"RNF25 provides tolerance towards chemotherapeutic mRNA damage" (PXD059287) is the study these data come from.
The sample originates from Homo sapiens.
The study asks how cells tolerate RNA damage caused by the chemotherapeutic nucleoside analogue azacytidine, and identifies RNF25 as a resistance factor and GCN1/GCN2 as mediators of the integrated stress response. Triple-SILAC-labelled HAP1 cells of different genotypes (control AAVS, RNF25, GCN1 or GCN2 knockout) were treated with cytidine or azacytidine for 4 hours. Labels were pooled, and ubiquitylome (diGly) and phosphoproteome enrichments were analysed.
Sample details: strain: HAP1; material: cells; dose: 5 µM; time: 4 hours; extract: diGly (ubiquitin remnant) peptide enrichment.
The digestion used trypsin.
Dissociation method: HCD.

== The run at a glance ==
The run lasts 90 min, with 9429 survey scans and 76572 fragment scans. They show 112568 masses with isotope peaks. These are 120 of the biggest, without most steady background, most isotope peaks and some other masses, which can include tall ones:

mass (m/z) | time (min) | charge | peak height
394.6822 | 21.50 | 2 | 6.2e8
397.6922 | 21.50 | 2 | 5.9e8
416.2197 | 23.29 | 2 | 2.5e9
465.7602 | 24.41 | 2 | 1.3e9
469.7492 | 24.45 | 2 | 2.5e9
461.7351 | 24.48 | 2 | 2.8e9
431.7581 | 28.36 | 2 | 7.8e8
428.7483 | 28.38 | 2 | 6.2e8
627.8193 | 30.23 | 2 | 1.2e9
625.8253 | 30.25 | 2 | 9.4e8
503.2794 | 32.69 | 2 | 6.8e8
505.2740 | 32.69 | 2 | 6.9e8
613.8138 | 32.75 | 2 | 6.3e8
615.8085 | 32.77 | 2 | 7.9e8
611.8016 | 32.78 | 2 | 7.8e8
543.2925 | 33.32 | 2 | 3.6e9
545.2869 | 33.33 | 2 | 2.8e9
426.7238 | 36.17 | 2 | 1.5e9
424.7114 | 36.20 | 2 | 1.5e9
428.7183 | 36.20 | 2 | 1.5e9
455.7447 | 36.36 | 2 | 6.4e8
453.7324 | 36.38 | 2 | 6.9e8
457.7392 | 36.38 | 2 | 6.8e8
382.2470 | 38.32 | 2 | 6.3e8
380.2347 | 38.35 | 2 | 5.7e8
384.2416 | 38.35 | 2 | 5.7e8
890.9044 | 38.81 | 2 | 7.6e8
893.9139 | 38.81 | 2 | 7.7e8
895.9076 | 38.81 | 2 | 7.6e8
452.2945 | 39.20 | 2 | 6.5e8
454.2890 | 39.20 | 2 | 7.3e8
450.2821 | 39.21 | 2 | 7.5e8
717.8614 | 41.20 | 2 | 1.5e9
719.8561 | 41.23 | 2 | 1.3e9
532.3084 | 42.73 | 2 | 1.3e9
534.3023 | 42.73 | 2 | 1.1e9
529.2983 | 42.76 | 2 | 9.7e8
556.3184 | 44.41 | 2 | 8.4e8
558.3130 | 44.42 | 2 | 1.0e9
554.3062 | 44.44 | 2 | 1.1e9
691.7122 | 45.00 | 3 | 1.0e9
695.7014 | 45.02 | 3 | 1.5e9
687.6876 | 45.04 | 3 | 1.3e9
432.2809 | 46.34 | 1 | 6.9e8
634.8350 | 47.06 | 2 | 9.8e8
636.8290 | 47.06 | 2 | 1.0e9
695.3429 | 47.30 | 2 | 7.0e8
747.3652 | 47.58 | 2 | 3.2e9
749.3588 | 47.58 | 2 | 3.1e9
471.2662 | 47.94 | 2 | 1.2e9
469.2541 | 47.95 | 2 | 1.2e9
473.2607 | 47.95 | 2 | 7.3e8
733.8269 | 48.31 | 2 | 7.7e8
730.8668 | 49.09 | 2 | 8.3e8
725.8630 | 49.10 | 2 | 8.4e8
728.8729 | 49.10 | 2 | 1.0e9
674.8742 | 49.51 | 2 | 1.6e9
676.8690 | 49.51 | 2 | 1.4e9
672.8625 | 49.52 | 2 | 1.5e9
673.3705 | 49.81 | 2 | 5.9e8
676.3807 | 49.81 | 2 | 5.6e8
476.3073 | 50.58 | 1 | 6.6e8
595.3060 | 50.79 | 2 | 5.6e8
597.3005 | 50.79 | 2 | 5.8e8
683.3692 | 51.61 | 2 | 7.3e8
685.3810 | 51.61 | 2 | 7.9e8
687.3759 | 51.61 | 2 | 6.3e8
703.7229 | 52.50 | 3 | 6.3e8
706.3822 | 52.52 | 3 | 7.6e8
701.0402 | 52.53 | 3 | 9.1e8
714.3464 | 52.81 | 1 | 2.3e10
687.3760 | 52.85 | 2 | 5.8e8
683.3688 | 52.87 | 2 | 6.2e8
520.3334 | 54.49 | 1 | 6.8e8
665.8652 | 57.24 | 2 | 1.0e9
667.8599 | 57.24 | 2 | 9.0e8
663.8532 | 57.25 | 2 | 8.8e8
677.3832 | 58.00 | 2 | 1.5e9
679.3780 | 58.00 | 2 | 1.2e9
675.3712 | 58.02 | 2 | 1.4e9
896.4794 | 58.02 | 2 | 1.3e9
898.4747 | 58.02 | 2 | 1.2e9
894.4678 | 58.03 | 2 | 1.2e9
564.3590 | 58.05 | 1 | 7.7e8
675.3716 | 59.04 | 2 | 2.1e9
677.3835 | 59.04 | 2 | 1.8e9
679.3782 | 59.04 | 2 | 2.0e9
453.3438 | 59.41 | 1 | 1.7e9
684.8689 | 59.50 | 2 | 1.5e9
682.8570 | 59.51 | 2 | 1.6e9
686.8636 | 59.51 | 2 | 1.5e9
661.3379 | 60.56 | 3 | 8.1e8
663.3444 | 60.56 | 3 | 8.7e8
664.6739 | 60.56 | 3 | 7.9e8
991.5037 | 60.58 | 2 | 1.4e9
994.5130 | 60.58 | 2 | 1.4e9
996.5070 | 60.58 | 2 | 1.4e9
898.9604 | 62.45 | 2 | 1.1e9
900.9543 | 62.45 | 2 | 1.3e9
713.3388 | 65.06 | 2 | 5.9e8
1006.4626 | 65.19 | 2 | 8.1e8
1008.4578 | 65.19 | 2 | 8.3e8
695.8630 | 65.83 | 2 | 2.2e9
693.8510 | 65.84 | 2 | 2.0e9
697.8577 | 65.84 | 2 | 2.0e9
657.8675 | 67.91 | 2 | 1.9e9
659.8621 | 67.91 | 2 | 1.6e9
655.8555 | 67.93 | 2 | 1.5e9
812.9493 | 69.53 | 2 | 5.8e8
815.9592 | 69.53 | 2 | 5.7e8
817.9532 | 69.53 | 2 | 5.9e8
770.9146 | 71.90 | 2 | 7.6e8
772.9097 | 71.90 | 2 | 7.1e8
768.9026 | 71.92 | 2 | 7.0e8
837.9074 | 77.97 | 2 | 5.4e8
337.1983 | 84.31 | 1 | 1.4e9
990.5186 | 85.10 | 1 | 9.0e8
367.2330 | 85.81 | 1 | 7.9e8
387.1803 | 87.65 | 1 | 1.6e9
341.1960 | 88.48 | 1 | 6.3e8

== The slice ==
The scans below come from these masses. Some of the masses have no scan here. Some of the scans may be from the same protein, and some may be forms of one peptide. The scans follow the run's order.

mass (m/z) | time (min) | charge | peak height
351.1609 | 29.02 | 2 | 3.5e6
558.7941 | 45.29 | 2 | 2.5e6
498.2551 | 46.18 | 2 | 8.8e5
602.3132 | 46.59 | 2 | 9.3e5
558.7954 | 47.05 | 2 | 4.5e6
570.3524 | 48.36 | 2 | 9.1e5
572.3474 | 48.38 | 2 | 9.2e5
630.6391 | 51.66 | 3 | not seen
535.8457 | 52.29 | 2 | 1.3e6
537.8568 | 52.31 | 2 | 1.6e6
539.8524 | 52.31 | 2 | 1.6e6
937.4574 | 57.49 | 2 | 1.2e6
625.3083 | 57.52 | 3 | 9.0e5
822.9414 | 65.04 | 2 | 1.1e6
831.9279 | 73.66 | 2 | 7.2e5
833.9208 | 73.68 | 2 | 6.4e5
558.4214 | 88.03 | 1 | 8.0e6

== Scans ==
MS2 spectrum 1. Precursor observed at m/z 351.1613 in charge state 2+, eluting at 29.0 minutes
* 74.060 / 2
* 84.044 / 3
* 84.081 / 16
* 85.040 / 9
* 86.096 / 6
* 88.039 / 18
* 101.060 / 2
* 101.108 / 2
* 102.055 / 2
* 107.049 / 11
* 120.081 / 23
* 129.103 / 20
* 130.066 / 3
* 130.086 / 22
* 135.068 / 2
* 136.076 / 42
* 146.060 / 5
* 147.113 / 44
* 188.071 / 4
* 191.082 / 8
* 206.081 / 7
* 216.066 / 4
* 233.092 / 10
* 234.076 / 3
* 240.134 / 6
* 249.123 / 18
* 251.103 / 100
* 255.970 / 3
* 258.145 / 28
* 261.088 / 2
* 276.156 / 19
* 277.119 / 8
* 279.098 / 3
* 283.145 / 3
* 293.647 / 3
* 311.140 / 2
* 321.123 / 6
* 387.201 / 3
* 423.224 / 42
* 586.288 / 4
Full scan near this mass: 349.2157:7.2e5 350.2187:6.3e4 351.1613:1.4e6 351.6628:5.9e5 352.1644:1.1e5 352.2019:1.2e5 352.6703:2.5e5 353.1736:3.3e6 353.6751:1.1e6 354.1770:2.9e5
Assignment: no confident match

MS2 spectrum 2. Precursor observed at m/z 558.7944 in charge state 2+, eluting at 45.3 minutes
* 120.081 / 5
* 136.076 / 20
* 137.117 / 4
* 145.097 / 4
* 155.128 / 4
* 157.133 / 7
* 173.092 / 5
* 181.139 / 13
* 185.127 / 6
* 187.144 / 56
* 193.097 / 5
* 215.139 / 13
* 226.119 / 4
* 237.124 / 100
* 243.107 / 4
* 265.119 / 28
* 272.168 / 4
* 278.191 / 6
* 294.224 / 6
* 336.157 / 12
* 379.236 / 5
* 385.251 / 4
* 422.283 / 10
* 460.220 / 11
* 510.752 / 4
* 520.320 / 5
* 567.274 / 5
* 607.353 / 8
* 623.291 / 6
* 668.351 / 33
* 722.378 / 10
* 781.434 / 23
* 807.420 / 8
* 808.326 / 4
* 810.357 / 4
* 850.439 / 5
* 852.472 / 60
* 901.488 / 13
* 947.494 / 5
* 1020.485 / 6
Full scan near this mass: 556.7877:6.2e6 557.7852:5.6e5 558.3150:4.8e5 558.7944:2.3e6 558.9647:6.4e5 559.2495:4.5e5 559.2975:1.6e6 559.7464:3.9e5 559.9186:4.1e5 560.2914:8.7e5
Assignment: TSFLENMIR[Label:13C(6)]
Reliability: secure, 99%
Protein: G-protein coupled receptor-associated sorting protein 1 (GPRASP1, Q5JY77)
What each peak is: 120.081 [imm. F] | 181.139 [y1+] | 294.224 [y2+] | 336.157 [b3+] | 668.351 [y5+] | 781.434 [y6+]

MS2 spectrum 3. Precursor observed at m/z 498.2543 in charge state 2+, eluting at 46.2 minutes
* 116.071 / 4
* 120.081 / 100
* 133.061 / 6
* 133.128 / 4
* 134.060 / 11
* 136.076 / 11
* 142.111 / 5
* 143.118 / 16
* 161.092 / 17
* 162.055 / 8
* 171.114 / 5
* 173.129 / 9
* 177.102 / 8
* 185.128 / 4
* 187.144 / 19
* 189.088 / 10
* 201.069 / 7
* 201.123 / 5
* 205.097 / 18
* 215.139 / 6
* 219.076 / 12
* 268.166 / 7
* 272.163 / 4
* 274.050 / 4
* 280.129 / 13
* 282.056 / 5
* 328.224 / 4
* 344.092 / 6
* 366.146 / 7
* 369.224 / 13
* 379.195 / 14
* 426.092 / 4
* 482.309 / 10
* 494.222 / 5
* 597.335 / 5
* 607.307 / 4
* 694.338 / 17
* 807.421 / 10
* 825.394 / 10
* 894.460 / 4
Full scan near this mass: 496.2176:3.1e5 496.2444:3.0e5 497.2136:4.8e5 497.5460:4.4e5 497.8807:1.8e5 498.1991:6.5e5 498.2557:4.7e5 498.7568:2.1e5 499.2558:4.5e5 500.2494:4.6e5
Assignment: TSLSLDC[+125.0477]K[+4.0251]
Reliability: probable, 90%
Protein: Very large A-kinase anchor protein (CRYBG3, Q68DQ2)
What each peak is: 133.128 [y1-H2O+] | 161.092 [a2+] | 189.088 [b2+] | 379.195 [y2+] | 494.222 [y3+] | 607.307 [y4+] | 694.338 [y5+] | 807.421 [y6+] | 894.460 [y7+]

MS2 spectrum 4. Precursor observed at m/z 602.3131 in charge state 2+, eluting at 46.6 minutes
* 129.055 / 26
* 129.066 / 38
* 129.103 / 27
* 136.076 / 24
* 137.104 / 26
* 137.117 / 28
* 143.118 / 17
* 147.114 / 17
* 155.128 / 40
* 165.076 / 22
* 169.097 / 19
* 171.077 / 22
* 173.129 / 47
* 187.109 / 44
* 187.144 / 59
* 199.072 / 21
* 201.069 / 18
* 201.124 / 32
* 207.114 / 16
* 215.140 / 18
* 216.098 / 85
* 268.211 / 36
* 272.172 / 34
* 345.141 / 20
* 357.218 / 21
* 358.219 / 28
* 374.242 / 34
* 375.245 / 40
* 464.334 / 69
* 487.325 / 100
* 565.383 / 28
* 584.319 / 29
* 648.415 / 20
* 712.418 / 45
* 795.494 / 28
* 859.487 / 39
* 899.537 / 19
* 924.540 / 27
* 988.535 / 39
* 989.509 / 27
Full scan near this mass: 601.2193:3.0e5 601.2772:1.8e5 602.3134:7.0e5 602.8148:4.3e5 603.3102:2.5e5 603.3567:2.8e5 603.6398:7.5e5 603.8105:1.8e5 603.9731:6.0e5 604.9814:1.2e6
Assignment: TNEFM[Oxidation]TPVLK[Label:13C(6)15N(2)]
Reliability: secure, 99%
Protein: Ubiquitin-like-conjugating enzyme ATG10 (ATG10, Q9H0Y0)
What each peak is: 137.117 [y1-H2O+] | 155.128 [y1+] | 199.072 [b2-NH3+] | 216.098 [b2+] | 268.211 [y2+] | 345.141 [b3+] | 464.334 [y4+] | 565.383 [y5+] | 648.415 [y6-CH4SO+] | 712.418 [y6+] | 795.494 [y7-CH4SO+] | 859.487 [y7+] | 988.535 [y8+]

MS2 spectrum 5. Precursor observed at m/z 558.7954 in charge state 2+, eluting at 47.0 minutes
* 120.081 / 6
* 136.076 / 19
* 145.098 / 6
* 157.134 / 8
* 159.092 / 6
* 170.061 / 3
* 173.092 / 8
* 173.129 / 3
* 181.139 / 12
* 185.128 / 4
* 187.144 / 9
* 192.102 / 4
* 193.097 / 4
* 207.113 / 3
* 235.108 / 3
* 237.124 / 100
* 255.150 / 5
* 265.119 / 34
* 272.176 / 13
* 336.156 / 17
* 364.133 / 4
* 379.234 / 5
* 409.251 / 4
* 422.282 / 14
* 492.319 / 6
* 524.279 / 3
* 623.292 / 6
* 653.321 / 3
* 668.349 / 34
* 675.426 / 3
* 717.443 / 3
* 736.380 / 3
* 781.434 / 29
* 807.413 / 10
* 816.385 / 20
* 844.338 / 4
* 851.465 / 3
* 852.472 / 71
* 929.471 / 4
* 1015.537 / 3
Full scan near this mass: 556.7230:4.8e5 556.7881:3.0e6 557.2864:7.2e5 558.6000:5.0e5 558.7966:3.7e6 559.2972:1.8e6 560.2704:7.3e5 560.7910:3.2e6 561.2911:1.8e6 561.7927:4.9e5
The same precursor as scan 2, but 2 min later. Recurring here: that scan's b3+, y1+, y5+ and y6+.
Assignment: TSFLENMIR[Label:13C(6)]
Reliability: secure, 98%
Protein: G-protein coupled receptor-associated sorting protein 1 (GPRASP1, Q5JY77)
What each peak is: 120.081 [imm. F] | 181.139 [y1+] | 336.156 [b3+] | 668.349 [y5+] | 781.434 [y6+] | 1015.537 [y8+]

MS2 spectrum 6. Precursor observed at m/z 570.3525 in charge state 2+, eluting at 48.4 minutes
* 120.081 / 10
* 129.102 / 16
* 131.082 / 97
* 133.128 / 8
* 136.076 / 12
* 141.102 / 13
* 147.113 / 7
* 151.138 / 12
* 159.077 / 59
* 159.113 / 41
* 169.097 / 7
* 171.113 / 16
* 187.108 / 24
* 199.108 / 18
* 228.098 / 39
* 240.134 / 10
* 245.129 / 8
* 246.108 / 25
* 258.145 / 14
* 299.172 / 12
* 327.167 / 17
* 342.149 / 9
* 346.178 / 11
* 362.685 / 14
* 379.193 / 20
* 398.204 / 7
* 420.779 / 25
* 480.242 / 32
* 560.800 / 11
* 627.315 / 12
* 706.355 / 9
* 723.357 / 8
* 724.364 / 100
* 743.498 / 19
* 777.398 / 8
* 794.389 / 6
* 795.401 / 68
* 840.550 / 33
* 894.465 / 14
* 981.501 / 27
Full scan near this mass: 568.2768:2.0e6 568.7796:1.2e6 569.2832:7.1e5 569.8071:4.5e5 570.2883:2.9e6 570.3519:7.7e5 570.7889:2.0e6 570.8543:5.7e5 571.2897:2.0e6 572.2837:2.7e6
Assignment: TPTPPAPTLLK[Label:2H(4)]
Reliability: favoured, 70%
Protein: Nuclear receptor coactivator 6 (NCOA6, Q14686), if the peptide is right
What each peak is: 133.128 [y1-H2O+] | 151.138 [y1+] | 171.113 [a2+] | 199.108 [b2+] | 420.779 [y8++] | 743.498 [y7+] | 840.550 [y8+]

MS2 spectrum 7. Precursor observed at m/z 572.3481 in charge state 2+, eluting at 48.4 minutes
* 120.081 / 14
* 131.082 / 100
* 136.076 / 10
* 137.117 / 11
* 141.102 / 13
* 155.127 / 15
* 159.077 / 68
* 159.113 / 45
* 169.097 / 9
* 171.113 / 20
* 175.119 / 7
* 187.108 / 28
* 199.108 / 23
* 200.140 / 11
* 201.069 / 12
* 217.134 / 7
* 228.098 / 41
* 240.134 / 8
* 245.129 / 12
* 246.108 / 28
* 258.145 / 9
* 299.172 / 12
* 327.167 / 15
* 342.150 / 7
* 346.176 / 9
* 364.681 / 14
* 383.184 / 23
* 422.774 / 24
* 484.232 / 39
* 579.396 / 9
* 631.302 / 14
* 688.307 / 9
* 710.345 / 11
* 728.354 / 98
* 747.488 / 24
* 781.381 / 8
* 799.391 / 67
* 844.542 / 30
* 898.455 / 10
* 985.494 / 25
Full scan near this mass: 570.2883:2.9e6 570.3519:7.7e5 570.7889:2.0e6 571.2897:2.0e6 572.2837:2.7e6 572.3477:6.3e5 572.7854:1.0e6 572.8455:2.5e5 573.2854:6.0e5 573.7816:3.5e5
Assignment: TPTPPAPTLLK[Label:13C(6)15N(2)]
Reliability: secure, 99%
Protein: Nuclear receptor coactivator 6 (NCOA6, Q14686)
What each peak is: 137.117 [y1-H2O+] | 155.127 [y1+] | 171.113 [a2+] | 199.108 [b2+] | 422.774 [y8++] | 579.396 [y5+] | 747.488 [y7+] | 844.542 [y8+]

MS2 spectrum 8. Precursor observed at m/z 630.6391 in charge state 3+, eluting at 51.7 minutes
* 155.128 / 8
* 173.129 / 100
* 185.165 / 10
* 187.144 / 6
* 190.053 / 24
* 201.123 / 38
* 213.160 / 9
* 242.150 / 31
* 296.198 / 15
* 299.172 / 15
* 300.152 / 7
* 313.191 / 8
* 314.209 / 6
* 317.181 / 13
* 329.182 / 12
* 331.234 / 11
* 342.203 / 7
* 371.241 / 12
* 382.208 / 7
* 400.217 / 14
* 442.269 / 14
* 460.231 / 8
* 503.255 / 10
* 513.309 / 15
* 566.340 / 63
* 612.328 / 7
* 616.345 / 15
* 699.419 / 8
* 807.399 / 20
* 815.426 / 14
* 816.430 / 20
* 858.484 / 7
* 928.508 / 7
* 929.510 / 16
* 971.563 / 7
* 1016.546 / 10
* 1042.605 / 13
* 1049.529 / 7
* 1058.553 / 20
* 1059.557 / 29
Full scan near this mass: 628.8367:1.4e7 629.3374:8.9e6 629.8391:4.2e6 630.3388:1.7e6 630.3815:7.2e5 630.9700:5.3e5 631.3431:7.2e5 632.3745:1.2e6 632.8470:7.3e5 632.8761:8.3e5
Assignment: [Acetyl]-M[Oxidation]NSDQDVALK[GG]LAQER
Reliability: probable, 90%
Protein: USP6 N-terminal-like protein (USP6NL, Q92738)
What each peak is: 190.053 [b1+] | 503.255 [y4+] | 616.345 [y5+] | 858.484 [y6+] | 971.563 [y7+] | 1042.605 [y8+]

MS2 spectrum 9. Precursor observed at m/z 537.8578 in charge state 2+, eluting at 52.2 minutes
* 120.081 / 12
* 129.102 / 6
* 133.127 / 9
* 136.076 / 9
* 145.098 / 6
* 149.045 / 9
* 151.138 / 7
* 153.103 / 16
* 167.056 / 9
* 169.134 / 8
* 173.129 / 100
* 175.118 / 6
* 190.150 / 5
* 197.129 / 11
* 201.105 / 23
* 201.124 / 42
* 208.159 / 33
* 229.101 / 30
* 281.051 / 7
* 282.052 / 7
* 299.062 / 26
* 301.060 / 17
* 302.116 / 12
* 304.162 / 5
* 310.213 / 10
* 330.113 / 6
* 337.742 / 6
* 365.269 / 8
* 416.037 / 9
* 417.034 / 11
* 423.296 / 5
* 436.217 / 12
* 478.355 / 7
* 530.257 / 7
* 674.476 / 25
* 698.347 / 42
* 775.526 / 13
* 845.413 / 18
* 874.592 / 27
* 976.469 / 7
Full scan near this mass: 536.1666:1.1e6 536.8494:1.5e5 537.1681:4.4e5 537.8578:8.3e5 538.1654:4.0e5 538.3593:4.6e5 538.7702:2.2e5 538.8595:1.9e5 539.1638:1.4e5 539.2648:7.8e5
Assignment: TVVTPVILTK[Label:2H(4)]
Reliability: secure, 99%
Protein: Adhesion G protein-coupled receptor A3 (ADGRA3, Q8IWK6)
What each peak is: 133.127 [y1-H2O+] | 151.138 [y1+] | 173.129 [a2+] | 201.124 [b2+] | 310.213 [internal PVI] | 337.742 [y6++] | 365.269 [y3+] | 423.296 [internal PVIL] | 478.355 [y4+] | 674.476 [y6+] | 775.526 [y7+] | 874.592 [y8+]

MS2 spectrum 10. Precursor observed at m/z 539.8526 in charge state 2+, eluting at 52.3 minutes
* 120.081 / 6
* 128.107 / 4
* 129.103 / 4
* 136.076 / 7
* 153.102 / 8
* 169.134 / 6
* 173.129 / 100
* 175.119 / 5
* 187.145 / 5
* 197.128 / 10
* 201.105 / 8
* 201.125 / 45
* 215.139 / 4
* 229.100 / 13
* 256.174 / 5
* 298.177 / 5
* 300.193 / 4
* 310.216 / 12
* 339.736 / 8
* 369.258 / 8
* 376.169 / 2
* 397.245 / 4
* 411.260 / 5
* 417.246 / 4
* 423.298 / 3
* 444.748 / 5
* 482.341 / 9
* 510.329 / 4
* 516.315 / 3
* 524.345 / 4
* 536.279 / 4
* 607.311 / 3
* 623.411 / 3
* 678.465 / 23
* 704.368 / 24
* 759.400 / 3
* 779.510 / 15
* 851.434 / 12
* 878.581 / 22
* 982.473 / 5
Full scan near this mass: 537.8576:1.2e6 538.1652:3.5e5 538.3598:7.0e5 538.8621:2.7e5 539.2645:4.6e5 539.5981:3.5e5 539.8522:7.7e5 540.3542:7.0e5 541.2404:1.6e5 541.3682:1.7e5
Relative to scan 9, the neutral mass is about 3.99 Da heavier. Shared peaks include that scan's b2+. Moved by the same mass, divided by the ion's charge: that scan's y3+ to 369.258, y4+ to 482.341, y6+ to 678.465, y6++ to 339.736, y7+ to 779.510.
Assignment: TVVTPVILTK[Label:13C(6)15N(2)]
Reliability: secure, 99%
Protein: Adhesion G protein-coupled receptor A3 (ADGRA3, Q8IWK6)
What each peak is: 169.134 [internal PV-CO] | 173.129 [a2+] | 187.145 [internal LT-CO] | 197.128 [internal PV] | 201.125 [b2+] | 215.139 [internal LT] | 256.174 [y2+] | 298.177 [internal VTP] | 300.193 [b3+] | 310.216 [internal PVI] | 339.736 [y6++] | 369.258 [y3+] | 397.245 [internal VVTP] | 411.260 [internal TPVI] | 423.298 [internal PVIL] | 482.341 [y4+] | 524.345 [internal PVILT] | 678.465 [y6+] | 779.510 [y7+] | 878.581 [y8+]

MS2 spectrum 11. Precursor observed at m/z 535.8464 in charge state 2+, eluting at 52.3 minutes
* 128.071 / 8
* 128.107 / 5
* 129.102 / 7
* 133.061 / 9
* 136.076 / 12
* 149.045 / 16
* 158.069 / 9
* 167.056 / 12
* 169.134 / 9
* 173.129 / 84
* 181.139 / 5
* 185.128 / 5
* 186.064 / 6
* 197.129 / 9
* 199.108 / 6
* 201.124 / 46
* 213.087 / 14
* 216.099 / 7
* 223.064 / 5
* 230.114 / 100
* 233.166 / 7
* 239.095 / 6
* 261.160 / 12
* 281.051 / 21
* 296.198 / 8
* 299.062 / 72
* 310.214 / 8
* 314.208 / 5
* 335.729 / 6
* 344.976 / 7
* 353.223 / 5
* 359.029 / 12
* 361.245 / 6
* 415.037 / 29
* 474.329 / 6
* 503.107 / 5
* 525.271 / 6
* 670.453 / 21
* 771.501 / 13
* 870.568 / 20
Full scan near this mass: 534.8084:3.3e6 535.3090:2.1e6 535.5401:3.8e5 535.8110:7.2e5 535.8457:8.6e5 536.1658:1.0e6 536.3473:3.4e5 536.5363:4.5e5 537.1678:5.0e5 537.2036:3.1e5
Compared with scan 9, the neutral mass is about 4.02 Da lighter. Recurring here: scan 9's b2+. Moved by the same mass, divided by the ion's charge: scan 9's y3+ to 361.245, y4+ to 474.329, y6+ to 670.453, y6++ to 335.729, y7+ to 771.501.
Assignment: TVVTPVILTK
Reliability: secure, 99%
Protein: Adhesion G protein-coupled receptor A3 (ADGRA3, Q8IWK6)
What each peak is: 129.102 [y1-H2O+] | 173.129 [a2+] | 201.124 [b2+] | 310.214 [internal PVI] | 335.729 [y6++] | 361.245 [y3+] | 474.329 [y4+] | 670.453 [y6+] | 771.501 [y7+] | 870.568 [y8+]

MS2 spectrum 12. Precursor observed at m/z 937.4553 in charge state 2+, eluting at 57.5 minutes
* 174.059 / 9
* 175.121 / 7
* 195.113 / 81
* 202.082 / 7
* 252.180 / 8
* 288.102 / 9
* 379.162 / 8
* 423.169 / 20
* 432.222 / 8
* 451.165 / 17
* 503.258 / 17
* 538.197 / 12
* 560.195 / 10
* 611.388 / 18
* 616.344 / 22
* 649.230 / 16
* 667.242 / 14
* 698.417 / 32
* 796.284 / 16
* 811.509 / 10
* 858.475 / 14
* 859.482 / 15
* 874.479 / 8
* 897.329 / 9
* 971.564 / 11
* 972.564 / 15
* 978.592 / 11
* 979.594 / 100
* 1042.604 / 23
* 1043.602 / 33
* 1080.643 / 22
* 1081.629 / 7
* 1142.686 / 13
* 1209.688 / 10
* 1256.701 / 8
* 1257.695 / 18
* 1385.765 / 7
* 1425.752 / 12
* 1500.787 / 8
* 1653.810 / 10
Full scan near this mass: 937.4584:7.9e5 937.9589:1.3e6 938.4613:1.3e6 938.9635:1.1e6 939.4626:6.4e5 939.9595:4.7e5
Against scan 8, this peptide measures about 16.00 Da lighter. Recurring here: that scan's y4+, y5+, y6+, y7+ and y8+. Moved by the same mass: that scan's b1+ to 174.059.
Assignment: [Acetyl]-MNSDQDVALK[GG]LAQER
Reliability: secure, 99%
Protein: USP6 N-terminal-like protein (USP6NL, Q92738)
What each peak is: 174.059 [b1+] | 175.121 [y1+] | 288.102 [b2+] | 432.222 [y3+] | 503.258 [y4+] | 616.344 [y5+] | 858.475 [y6+] | 859.482 [y6+ isotope] | 971.564 [y7+] | 1042.604 [y8+] | 1256.701 [y10+]

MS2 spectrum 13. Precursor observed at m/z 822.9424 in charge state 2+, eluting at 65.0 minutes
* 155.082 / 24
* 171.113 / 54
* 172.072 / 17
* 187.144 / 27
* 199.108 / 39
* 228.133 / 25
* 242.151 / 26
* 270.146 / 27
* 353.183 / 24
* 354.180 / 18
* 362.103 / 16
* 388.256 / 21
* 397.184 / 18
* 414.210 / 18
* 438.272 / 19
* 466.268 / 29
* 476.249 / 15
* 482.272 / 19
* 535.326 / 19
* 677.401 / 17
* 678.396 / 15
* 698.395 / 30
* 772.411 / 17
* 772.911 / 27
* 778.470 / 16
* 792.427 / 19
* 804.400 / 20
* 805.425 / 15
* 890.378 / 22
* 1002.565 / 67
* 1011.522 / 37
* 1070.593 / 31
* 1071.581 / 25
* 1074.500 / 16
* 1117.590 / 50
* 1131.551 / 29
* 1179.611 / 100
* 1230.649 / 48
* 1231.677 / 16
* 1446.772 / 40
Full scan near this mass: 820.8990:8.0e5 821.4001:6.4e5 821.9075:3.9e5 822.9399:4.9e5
Assignment: TPPGIPAPSEPLLC[+125.0477]K
Reliability: probable, 90%
Protein: RNA-binding motif, single-stranded-interacting protein 3 (RBMS3, Q6XE24)
What each peak is: 171.113 [a2+] | 199.108 [b2+] | 353.183 [b4+] | 438.272 [a5+] | 466.268 [b5+] | 698.395 [y5+] | 772.411 [y14++] | 772.911 [y14++ isotope] | 1011.522 [y8+] | 1179.611 [y10+] | 1446.772 [y13+]

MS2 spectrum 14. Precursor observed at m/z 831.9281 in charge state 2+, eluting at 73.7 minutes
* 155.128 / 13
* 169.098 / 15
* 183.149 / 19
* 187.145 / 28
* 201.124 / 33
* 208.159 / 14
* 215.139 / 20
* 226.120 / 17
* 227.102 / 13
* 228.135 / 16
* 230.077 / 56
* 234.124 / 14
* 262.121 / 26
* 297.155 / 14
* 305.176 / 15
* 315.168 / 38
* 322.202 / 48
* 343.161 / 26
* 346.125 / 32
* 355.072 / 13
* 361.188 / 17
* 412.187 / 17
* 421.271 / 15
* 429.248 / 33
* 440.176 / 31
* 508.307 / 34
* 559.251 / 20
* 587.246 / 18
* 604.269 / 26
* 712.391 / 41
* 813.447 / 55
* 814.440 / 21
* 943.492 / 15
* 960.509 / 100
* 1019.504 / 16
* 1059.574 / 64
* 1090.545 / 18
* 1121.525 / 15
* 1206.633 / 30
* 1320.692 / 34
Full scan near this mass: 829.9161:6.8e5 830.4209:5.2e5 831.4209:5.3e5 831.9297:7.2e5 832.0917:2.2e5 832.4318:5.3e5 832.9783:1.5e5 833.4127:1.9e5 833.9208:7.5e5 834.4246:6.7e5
Assignment: GGDINFVFTGFSVNGK[Label:2H(4)]
Reliability: secure, 99%
Protein: BOS complex subunit NOMO1 (NOMO1, Q15155) (or a close relative)
What each peak is: 208.159 [y2+] | 228.135 [internal IN] | 230.077 [b3+] | 234.124 [internal NF-CO] | 262.121 [internal NF] | 305.176 [y3-NH3+] | 315.168 [a4+] | 322.202 [y3+] | 343.161 [b4+] | 361.188 [internal NFV] | 421.271 [y4+] | 440.176 [b5-NH3+] | 508.307 [y5+] | 587.246 [b6-NH3+] | 604.269 [b6+] | 712.391 [y7+] | 813.447 [y8+] | 943.492 [y9-NH3+] | 960.509 [y9+] | 1059.574 [y10+] | 1206.633 [y11+] | 1320.692 [y12+]

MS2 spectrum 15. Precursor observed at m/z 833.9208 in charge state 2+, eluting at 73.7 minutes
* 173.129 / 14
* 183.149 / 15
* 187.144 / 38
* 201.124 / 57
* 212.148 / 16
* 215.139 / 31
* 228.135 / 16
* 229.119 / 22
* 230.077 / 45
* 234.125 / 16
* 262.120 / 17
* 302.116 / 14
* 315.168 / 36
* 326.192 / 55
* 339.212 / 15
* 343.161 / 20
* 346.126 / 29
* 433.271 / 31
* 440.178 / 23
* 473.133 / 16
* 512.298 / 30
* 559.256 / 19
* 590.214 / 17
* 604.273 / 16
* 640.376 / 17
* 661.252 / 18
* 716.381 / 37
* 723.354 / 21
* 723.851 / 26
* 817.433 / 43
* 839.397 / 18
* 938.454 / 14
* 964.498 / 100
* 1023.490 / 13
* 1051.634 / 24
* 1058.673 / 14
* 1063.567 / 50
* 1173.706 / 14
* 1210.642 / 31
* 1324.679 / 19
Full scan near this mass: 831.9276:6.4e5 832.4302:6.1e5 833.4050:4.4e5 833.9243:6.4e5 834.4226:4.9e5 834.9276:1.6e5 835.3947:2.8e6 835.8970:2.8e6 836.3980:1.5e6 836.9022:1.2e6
Against scan 14, this peptide measures about 3.99 Da heavier. Recurring here: that scan's b3+, b4+ and b6+. Shifted by that mass: that scan's y2+ to 212.148, y3+ to 326.192, y7+ to 716.381, y8+ to 817.433, y9+ to 964.498.
Assignment: GGDINFVFTGFSVNGK[Label:13C(6)15N(2)]
Reliability: secure, 99%
Protein: BOS complex subunit NOMO1 (NOMO1, Q15155) (or a close relative)
What each peak is: 201.124 [internal DI-CO] | 212.148 [y2+] | 228.135 [internal IN] | 229.119 [internal DI] | 230.077 [b3+] | 234.125 [internal NF-CO] | 262.120 [internal NF] | 315.168 [a4+] | 326.192 [y3+] | 343.161 [b4+] | 440.178 [b5-NH3+] | 604.273 [b6+] | 716.381 [y7+] | 817.433 [y8+] | 964.498 [y9+] | 1063.567 [y10+] | 1210.642 [y11+] | 1324.679 [y12+]

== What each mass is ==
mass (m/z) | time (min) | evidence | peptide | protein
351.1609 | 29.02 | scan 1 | unassigned | -
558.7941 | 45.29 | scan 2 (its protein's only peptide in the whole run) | TSFLENMIR[Label:13C(6)] | GPRASP1 (rests on one peptide)
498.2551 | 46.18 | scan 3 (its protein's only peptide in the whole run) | TSLSLDC[+125.0477]K[+4.0251] | CRYBG3 (rests on one peptide)
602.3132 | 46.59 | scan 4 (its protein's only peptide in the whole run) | TNEFM[Oxidation]TPVLK[Label:13C(6)15N(2)] | ATG10 (rests on one peptide)
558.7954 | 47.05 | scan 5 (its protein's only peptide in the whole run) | TSFLENMIR[Label:13C(6)] | GPRASP1 (rests on one peptide)
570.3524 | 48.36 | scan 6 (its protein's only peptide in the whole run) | TPTPPAPTLLK[Label:2H(4)] (uncertain) | NCOA6, if the peptide is right (rests on one peptide)
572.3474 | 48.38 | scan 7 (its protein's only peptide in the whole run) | TPTPPAPTLLK[Label:13C(6)15N(2)] | NCOA6 (rests on one peptide)
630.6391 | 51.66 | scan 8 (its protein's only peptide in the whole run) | [Acetyl]-M[Oxidation]NSDQDVALK[GG]LAQER | USP6NL (rests on one peptide)
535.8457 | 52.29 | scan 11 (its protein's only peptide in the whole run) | TVVTPVILTK | ADGRA3 (rests on one peptide)
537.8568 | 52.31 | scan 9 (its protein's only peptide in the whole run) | TVVTPVILTK[Label:2H(4)] | ADGRA3 (rests on one peptide)
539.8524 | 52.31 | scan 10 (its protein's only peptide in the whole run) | TVVTPVILTK[Label:13C(6)15N(2)] | ADGRA3 (rests on one peptide)
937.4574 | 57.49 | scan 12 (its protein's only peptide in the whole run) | [Acetyl]-MNSDQDVALK[GG]LAQER | USP6NL (rests on one peptide)
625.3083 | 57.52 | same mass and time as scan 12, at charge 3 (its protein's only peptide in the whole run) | [Acetyl]-MNSDQDVALK[GG]LAQER | USP6NL (rests on one peptide)
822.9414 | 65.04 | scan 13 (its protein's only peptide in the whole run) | TPPGIPAPSEPLLC[+125.0477]K | RBMS3 (rests on one peptide)
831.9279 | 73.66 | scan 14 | GGDINFVFTGFSVNGK[Label:2H(4)] | NOMO1 (or a close relative)
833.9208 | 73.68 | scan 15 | GGDINFVFTGFSVNGK[Label:13C(6)15N(2)] | NOMO1 (or a close relative)
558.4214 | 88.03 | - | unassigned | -